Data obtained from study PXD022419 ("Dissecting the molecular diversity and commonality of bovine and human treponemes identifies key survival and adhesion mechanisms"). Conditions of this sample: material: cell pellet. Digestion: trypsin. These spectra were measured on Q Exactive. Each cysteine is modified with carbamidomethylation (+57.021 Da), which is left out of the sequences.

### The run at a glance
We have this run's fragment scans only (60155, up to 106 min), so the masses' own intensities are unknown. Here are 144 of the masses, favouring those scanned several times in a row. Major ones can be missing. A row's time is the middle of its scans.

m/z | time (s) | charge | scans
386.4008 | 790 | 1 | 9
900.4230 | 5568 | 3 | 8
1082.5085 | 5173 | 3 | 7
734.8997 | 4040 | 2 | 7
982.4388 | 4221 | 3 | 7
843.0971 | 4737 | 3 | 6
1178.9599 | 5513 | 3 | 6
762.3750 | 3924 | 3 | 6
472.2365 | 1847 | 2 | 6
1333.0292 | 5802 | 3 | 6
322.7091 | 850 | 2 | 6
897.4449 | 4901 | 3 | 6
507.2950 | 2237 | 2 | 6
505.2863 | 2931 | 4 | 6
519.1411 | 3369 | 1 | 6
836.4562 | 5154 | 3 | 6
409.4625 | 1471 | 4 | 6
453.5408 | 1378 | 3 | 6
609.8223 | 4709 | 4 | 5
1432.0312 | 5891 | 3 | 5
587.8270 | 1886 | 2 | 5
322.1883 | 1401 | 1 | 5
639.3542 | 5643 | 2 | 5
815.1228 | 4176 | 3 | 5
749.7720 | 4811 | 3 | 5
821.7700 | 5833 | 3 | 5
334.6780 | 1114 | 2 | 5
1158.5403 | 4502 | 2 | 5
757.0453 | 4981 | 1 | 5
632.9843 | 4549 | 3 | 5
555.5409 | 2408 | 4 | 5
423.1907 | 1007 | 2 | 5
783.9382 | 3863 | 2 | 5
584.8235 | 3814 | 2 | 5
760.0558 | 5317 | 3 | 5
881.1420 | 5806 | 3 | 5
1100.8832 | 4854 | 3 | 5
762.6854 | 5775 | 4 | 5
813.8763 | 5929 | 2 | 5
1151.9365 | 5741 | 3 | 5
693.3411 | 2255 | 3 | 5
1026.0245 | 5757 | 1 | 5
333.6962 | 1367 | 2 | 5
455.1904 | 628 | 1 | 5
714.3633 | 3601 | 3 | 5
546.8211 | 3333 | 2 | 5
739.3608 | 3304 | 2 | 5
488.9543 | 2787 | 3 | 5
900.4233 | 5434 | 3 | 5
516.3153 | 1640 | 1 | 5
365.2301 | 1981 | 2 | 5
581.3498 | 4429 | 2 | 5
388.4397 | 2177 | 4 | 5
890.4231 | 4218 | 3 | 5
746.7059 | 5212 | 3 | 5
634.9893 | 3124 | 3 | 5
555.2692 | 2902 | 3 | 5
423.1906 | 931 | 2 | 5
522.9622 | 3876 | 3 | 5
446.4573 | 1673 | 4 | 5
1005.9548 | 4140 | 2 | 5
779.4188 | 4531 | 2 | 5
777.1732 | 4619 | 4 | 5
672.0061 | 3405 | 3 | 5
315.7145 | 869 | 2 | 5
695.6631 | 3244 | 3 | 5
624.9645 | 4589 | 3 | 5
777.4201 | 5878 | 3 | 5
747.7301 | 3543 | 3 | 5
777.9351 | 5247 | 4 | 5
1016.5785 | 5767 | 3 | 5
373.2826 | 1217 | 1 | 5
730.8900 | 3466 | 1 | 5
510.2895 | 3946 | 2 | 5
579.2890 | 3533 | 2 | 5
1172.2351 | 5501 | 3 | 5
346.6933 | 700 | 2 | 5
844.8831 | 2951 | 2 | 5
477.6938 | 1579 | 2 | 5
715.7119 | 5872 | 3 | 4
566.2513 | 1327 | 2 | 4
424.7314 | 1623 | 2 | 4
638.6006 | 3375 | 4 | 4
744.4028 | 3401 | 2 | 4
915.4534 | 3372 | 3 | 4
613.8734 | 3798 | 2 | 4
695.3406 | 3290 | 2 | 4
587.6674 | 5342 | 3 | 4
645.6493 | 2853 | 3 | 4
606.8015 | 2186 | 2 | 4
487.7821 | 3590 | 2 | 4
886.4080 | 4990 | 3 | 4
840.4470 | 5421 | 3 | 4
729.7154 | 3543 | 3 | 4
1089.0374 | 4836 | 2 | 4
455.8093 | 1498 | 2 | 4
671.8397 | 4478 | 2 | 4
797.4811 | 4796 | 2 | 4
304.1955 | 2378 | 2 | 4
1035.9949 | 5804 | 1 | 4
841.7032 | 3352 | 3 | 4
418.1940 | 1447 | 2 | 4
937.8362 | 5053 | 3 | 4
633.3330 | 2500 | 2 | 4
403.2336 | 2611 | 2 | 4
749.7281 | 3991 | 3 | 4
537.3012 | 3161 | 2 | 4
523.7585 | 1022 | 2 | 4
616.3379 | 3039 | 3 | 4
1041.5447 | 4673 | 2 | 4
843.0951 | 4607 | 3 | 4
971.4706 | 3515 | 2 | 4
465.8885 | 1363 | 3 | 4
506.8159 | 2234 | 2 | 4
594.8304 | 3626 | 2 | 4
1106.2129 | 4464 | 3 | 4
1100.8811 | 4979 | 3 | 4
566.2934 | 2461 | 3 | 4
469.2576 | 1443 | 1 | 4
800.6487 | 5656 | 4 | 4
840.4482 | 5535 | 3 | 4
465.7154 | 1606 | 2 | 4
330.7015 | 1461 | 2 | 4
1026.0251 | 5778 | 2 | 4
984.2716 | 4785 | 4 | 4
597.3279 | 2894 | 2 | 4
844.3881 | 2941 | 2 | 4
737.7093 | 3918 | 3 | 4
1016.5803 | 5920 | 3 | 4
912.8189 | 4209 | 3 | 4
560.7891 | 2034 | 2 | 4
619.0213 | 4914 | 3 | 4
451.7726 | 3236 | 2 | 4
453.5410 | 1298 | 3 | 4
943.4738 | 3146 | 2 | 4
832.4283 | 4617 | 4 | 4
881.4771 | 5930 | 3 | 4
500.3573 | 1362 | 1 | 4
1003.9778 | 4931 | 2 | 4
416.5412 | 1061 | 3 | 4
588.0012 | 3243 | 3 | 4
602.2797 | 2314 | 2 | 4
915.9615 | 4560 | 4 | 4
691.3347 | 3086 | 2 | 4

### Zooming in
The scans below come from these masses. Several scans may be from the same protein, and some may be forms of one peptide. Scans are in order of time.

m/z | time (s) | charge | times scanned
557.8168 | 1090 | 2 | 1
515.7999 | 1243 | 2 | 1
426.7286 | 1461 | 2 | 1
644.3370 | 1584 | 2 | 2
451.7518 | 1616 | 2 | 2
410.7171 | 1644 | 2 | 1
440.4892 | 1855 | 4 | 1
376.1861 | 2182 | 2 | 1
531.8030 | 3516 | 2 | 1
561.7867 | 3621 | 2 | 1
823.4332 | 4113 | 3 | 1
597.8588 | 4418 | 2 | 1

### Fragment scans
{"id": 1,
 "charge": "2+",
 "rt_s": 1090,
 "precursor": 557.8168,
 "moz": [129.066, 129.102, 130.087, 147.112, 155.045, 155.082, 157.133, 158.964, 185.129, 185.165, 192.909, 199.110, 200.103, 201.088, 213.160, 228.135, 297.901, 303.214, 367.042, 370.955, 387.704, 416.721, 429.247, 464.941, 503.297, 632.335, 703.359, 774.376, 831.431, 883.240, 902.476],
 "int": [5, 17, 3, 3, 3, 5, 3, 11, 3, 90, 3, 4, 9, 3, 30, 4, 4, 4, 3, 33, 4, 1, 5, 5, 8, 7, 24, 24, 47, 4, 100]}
Peptide call: VIAGAAEAERK
Probability: 99%
Interpreted peaks: internal AG at 129.066; y1-18 at 129.102; y1-17 at 130.087; y1 at 147.112; internal IA-28 at 157.133; internal IA at 185.129; a2 at 185.165; internal AGA at 200.103; internal AE at 201.088; b2 at 213.160; y2 at 303.214; y7(2+) at 387.704; y4 at 503.297; y5 at 632.335; y8 at 831.431; y9 at 902.476

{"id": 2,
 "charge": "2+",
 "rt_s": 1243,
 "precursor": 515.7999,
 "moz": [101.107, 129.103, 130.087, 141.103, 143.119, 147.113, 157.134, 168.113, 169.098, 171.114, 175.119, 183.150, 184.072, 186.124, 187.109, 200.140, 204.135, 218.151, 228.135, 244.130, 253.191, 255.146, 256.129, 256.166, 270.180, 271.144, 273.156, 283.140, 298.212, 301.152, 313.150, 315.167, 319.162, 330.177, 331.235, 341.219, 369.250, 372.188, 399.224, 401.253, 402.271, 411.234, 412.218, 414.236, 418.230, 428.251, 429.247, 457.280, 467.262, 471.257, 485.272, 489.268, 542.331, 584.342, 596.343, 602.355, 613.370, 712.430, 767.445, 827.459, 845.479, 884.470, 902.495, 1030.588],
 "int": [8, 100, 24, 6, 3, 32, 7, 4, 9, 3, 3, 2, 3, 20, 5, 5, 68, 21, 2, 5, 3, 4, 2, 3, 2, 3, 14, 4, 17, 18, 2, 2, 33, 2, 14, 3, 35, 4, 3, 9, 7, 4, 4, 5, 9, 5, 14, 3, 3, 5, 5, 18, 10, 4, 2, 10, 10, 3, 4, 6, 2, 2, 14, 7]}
Peptide call: KGSGVIAVDGK
Probability: 99%
Interpreted peaks: a1 at 101.107; y1-18 at 129.103; y1-17 at 130.087; internal AV-28 at 143.119; y1 at 147.113; b2-18 at 168.113; b2-17 at 169.098; internal AV at 171.114; b2 at 186.124; y2-17 at 187.109; y2 at 204.135; internal SGV at 244.130; b3-18 at 255.146; b3-17 at 256.129; internal GVI at 270.180; b3 at 273.156; y3-18 at 301.152; b4-17 at 313.150; y3 at 319.162; b4 at 330.177; internal GVIA at 341.219; internal IAVD at 399.224; a5 at 401.253; b5-18 at 411.234; b5-17 at 412.218; b9(2+) at 414.236; y4 at 418.230; b5 at 429.247; y5-18 at 471.257; y5 at 489.268; b6 at 542.331; y6-18 at 584.342; b7-17 at 596.343; y6 at 602.355; b7 at 613.370; b8 at 712.430; b9 at 827.459; y9 at 845.479; y10 at 902.495; parent at 1030.588

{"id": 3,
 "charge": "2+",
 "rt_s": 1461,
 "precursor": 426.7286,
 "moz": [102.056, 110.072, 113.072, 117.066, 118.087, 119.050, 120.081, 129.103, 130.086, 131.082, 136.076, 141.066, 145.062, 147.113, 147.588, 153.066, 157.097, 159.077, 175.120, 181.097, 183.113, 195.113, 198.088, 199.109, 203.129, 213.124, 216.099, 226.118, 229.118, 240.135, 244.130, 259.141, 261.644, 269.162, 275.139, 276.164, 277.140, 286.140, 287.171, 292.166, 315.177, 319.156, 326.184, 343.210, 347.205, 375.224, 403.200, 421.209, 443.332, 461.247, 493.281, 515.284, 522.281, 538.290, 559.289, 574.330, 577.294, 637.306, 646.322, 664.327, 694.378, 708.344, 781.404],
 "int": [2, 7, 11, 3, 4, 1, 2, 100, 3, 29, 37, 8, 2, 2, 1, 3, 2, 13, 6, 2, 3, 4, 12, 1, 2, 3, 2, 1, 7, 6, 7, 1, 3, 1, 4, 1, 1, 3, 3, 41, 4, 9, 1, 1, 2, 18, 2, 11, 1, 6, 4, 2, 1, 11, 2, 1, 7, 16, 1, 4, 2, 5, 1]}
Peptide call: ASGVYKEV
Probability: 99%
Interpreted peaks: Imm-E at 102.056; y1 at 118.087; a2 at 131.082; Imm-Y at 136.076; b2-18 at 141.066; b2 at 159.077; b3-18 at 198.088; b3 at 216.099; internal SGV-18 at 226.118; y2-18 at 229.118; internal SGV at 244.130; y3 at 375.224; internal YKE-18 at 403.200; internal YKE at 421.209; y4 at 538.290; y6 at 694.378; y7 at 781.404

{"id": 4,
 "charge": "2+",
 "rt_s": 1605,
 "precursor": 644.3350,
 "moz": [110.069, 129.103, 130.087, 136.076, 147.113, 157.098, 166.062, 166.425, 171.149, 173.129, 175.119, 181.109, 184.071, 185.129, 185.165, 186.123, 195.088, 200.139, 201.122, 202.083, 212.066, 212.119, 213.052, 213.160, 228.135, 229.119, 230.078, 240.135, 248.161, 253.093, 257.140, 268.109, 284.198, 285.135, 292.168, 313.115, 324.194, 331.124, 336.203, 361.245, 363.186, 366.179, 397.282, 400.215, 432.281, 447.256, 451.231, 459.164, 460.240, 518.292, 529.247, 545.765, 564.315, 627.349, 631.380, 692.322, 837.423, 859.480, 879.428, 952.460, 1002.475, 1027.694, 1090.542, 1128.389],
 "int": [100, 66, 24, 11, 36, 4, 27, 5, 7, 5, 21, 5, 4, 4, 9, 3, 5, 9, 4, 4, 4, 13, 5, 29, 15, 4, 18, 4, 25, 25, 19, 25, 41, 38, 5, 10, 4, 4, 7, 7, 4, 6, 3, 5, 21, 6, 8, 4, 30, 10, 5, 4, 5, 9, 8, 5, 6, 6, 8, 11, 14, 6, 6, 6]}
Peptide call: VVHDIYTPSEK
Probability: 99%
Interpreted peaks: Imm-H at 110.069; y1-18 at 129.103; y1-17 at 130.087; Imm-Y at 136.076; y1 at 147.113; a2 at 171.149; b3 at 336.203; y3 at 363.186; internal HDI at 366.179; b4 at 451.231; y4 at 460.240; b5 at 564.315; y8 at 952.460

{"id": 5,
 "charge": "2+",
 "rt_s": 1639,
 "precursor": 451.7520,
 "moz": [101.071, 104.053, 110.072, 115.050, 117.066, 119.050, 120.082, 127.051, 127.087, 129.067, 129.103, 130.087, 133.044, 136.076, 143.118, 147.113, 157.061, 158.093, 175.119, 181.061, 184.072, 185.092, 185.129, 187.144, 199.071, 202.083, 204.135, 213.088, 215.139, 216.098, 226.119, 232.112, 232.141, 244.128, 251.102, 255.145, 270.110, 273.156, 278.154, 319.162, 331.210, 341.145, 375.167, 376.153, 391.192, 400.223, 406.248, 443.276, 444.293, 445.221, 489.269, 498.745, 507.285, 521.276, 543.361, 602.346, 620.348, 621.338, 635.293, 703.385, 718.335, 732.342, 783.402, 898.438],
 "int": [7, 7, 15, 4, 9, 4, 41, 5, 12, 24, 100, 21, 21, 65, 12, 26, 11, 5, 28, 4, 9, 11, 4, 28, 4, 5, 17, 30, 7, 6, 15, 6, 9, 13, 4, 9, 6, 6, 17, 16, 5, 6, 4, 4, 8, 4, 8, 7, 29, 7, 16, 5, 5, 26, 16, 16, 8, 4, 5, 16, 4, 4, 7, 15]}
Compared with scan 2, this peptide measures about 128.10 Da lighter. Shared peaks include that scan's y1, y2, y3 and y5. Shifted by that mass: that scan's b4 to 202.083 (b3 here).
Peptide call: GSGVIAVDGK
Probability: 99%
Interpreted peaks: a2 at 117.066; b2-18 at 127.051; y1-18 at 129.103; y1-17 at 130.087; y1 at 147.113; b3-18 at 184.072; b3 at 202.083; y2 at 204.135; y3 at 319.162; y4-18 at 400.223; y5 at 489.269

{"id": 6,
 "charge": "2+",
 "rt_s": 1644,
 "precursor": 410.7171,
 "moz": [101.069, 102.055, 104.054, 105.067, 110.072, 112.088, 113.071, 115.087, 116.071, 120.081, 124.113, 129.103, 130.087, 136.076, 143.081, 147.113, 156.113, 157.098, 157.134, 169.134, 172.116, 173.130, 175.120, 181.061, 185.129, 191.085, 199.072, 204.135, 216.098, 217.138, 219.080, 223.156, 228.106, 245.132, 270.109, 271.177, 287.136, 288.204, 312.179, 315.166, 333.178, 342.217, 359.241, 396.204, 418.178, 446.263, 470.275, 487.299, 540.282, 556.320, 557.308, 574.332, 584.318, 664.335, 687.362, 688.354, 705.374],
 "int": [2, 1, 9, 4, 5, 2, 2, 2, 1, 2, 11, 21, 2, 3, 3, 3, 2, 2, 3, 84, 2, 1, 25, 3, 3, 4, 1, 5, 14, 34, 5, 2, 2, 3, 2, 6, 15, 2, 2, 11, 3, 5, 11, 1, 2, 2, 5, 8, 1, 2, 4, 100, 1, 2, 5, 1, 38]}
Peptide call: GVSMIEGK
Probability: 90%
Interpreted peaks: Imm-E at 102.055; Imm-M at 104.054; a2 at 129.103; y1-17 at 130.087; y1 at 147.113; b2 at 157.098; y2 at 204.135; y3-18 at 315.166; y3 at 333.178; y4 at 446.263; y6 at 664.335
Further peaks fit a co-eluting peptide: LMSQALR [z=2] - y1 at 175.120; b2 at 245.132; y2 at 288.204; y3 at 359.241; y4 at 487.299; y5 at 574.332; y6 at 705.374

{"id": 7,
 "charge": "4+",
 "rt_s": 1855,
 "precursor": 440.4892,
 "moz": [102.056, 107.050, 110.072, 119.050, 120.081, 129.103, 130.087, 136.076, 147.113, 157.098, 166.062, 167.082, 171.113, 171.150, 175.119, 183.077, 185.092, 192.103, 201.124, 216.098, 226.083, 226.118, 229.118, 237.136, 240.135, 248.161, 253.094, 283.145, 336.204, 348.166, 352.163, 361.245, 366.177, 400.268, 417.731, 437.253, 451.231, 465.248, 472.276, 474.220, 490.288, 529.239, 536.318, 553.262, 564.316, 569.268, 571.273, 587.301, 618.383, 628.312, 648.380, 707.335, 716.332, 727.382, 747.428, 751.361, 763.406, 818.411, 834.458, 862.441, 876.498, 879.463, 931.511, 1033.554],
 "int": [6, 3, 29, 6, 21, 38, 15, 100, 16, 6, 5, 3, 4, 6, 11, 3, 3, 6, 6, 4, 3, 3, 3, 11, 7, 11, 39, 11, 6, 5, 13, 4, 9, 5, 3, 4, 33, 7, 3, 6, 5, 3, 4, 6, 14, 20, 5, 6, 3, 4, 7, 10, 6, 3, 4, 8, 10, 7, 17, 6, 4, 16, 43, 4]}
Against scan 4, this peptide measures about 471.27 Da heavier. The peaks in common include scan 4's b3, b4, b5 and y1. Shifted by that mass: that scan's y3 to 834.458 (y7 here), y4 to 931.511 (y8 here).
Peptide call: VVHDIYTPSEKEITK
Probability: 99%
Interpreted peaks: Imm-E at 102.056; Imm-H at 110.072; y1-18 at 129.103; y1-17 at 130.087; Imm-Y at 136.076; y1 at 147.113; internal PS-28 at 157.098; internal PS-18 at 167.082; a2 at 171.150; internal PS at 185.092; internal DI-28 at 201.124; b4(2+) at 226.118; internal DI at 229.118; y4-17(2+) at 237.136; y2 at 248.161; internal HD at 253.094; b3 at 336.204; internal VHD at 352.163; y3 at 361.245; internal HDI at 366.177; y7(2+) at 417.731; b4 at 451.231; internal VHDI at 465.248; y4-18 at 472.276; internal SEKE at 474.220; y4 at 490.288; internal HDIY at 529.239; a5 at 536.318; b5 at 564.316; b10(2+) at 571.273; y5 at 618.383; b6 at 727.382; y6 at 747.428; y7 at 834.458; y8 at 931.511

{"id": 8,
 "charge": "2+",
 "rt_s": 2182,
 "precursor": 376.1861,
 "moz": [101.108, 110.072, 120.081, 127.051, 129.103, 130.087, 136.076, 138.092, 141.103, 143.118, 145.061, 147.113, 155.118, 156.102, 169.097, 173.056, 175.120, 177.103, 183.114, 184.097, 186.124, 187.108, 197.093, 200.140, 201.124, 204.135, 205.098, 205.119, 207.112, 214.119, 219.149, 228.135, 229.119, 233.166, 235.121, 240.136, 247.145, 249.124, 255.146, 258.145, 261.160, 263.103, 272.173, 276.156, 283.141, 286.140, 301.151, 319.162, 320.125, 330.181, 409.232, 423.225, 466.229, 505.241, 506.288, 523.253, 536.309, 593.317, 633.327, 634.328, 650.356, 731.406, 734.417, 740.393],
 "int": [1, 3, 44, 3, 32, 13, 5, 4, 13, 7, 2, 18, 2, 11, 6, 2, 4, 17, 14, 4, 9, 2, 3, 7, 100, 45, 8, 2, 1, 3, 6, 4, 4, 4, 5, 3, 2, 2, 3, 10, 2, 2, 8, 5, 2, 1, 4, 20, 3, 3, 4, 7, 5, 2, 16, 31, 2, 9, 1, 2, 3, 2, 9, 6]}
Peptide call: DLGFDGK
Probability: 99%
Interpreted peaks: Imm-K at 101.108; Imm-F at 120.081; y1-18 at 129.103; y1-17 at 130.087; internal DG-28 at 145.061; y1 at 147.113; internal DG at 173.056; internal GF-28 at 177.103; y2-18 at 186.124; y2-17 at 187.108; a2 at 201.124; y2 at 204.135; internal GF at 205.098; b2 at 229.119; a3 at 258.145; internal FD at 263.103; b3 at 286.140; y3-18 at 301.151; y3 at 319.162; internal GFD at 320.125; y4 at 466.229; y5-18 at 505.241; y5 at 523.253

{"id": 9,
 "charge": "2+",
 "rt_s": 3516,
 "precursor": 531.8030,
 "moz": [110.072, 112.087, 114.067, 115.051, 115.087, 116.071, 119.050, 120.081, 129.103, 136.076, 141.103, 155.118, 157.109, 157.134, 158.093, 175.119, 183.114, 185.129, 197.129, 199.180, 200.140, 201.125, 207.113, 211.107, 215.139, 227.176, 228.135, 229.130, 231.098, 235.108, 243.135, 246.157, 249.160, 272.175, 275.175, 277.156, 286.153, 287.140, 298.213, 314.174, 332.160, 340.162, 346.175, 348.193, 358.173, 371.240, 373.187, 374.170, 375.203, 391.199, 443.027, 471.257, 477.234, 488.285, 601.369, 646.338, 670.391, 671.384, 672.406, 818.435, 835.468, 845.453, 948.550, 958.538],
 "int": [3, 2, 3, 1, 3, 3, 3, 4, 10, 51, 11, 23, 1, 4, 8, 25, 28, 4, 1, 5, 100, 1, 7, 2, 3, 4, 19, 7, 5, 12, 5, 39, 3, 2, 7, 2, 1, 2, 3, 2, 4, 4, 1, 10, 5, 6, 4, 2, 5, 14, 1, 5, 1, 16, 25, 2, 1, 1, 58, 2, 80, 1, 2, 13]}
Peptide call: NLYALLEAR
Probability: 99%
Interpreted peaks: Imm-R-17 at 112.087; Imm-Y at 136.076; y1-18 at 157.109; internal AL-28 at 157.134; y1-17 at 158.093; y1 at 175.119; internal AL at 185.129; internal LL-28 at 199.180; a2 at 200.140; internal YA-28 at 207.113; b2-17 at 211.107; internal LE-28 at 215.139; internal LL at 227.176; b2 at 228.135; y2-17 at 229.130; internal YA at 235.108; internal LE at 243.135; y2 at 246.157; internal LY-28 at 249.160; internal LY at 277.156; internal ALL at 298.213; internal LEA at 314.174; internal LYA at 348.193; y3-17 at 358.173; b3-18 at 373.187; b3-17 at 374.170; y3 at 375.203; b3 at 391.199; y4-17 at 471.257; y4 at 488.285; y5 at 601.369; b6-18 at 670.391; b6-17 at 671.384; y6 at 672.406; y7-17 at 818.435; y7 at 835.468; y8 at 948.550

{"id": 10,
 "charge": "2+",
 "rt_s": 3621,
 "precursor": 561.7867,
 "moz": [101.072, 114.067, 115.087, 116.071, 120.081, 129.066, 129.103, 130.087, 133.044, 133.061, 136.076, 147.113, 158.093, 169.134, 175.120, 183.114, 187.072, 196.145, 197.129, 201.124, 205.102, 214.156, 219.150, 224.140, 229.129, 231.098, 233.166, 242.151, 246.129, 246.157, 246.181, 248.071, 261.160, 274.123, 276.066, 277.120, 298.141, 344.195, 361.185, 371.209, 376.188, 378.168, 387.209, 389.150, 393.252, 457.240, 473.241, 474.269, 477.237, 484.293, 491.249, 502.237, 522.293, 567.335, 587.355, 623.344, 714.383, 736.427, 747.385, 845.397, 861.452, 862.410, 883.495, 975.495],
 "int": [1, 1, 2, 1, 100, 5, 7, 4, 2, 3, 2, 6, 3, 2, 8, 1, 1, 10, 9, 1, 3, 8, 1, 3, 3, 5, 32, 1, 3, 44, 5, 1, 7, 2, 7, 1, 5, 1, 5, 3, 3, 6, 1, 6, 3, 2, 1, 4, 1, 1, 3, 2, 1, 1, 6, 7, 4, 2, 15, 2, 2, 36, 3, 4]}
Peptide call: FLDCLLDAR
Probability: 99%
Interpreted peaks: Imm-F at 120.081; Imm-C(cam) at 133.044; y1-17 at 158.093; y1 at 175.120; internal DA at 187.072; y2-17 at 229.129; a2 at 233.166; internal CL-28 at 246.129; y2 at 246.157; internal DC-28 at 248.071; b2 at 261.160; internal CL at 274.123; internal DC at 276.066; y3 at 361.185; b3 at 376.188; internal CLL at 387.209; internal LDC at 389.150; y4-17 at 457.240; y4 at 474.269; internal LDCL at 502.237; y5 at 587.355; y6 at 747.385; y7 at 862.410; y8 at 975.495

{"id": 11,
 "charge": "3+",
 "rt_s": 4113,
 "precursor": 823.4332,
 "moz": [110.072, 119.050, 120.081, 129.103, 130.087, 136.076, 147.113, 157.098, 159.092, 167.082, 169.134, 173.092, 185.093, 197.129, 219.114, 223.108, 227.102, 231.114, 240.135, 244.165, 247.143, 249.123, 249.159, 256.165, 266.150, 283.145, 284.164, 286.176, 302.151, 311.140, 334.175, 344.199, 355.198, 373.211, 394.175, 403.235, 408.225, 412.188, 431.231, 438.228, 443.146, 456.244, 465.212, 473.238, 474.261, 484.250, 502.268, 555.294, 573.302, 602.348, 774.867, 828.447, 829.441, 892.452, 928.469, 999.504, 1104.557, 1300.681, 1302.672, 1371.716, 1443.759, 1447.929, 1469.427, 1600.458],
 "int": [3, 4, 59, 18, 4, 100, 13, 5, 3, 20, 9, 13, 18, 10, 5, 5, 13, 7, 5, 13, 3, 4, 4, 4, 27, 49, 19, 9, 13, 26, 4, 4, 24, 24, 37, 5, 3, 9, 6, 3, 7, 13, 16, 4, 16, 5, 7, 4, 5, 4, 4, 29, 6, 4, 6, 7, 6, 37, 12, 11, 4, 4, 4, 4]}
Peptide call: YFTAIPSVFAAPVFEPEKTPEK
Probability: 90%
Interpreted peaks: Imm-F at 120.081; y1-18 at 129.103; y1-17 at 130.087; Imm-Y at 136.076; y1 at 147.113; internal PS-28 at 157.098; internal PS-18 at 167.082; internal PV-28 at 169.134; internal TA at 173.092; internal PS at 185.093; internal PV at 197.129; internal FA at 219.114; internal EP at 227.102; internal FT-18 at 231.114; internal AAP at 240.135; internal VF at 247.143; internal FT at 249.123; a2 at 283.145; internal TAI at 286.176; b2 at 311.140; internal SVF at 334.175; internal PVF at 344.199; y3-18 at 355.198; y3 at 373.211; b3-18 at 394.175; b3 at 412.188; internal PSVF at 431.231; y4-18 at 456.244; b4-18 at 465.212; internal PVFE at 473.238; y4 at 474.261; internal PSVFA at 502.268; internal PSVFAA at 573.302; y5 at 602.348; y7 at 828.447; y17-17(2+) at 928.469; y9 at 1104.557; y11 at 1300.681; y12 at 1371.716

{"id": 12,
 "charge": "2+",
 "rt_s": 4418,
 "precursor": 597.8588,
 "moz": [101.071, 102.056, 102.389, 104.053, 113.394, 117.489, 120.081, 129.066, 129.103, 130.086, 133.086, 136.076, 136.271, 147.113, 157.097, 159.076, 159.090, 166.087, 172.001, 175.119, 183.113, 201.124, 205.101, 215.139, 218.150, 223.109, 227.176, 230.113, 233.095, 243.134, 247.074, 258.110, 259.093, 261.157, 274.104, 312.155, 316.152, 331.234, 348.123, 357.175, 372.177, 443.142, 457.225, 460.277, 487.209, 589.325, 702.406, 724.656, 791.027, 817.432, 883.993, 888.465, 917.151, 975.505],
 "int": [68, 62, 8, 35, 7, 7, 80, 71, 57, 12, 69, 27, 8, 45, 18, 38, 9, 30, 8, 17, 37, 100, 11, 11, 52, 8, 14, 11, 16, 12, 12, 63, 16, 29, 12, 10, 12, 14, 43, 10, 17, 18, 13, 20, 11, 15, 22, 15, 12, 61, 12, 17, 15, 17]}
Peptide call: unidentified
Part of the spectrum fits: GAEVTMDISADLEELAK [z=3] - b2 at 129.066; y1 at 147.113; y2 at 218.150; b3 at 258.110; y3 at 331.234; b4 at 357.175; y4 at 460.277; y6 at 702.406; y7 at 817.432; y8 at 888.465; y9 at 975.505

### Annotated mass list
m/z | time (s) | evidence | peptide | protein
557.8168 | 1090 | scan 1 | VIAGAAEAERK | citE
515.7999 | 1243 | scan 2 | KGSGVIAVDGK | citE
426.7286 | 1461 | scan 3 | ASGVYKEV | citE
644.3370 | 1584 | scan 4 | VVHDIYTPSEK | citE
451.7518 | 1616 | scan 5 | GSGVIAVDGK | citE
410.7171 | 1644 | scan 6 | GVSMIEGK | Uncharacterized protein (A0AAE6IW18)
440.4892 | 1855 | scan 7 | VVHDIYTPSEKEITK | citE
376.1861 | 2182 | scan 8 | DLGFDGK | citE
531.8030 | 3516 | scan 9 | NLYALLEAR | Uncharacterized protein (A0AAE6IW18)
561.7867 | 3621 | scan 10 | FLDCLLDAR | Uncharacterized protein (A0AAE6IW18)
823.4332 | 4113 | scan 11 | YFTAIPSVFAAPVFEPEKTPEK | Uncharacterized protein (A0AAE6IW18)
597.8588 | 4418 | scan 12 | unassigned | -

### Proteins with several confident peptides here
- Scans 1, 2, 3, 4, 5, 7 and 8: 7 peptides of Citrate lyase subunit beta (citE, A0A0B7GXI8, Treponema phagedenis). These scans cover residues 216-222, 232-246, 250-270 and 289-296 of its 296 residues.
- Scans 6, 9, 10 and 11: 4 peptides of Uncharacterized protein (FUT82_14100, A0AAE6IW18, Treponema phagedenis). These scans cover residues 272-280, 285-306, 361-369 and 380-387 of its 394 residues.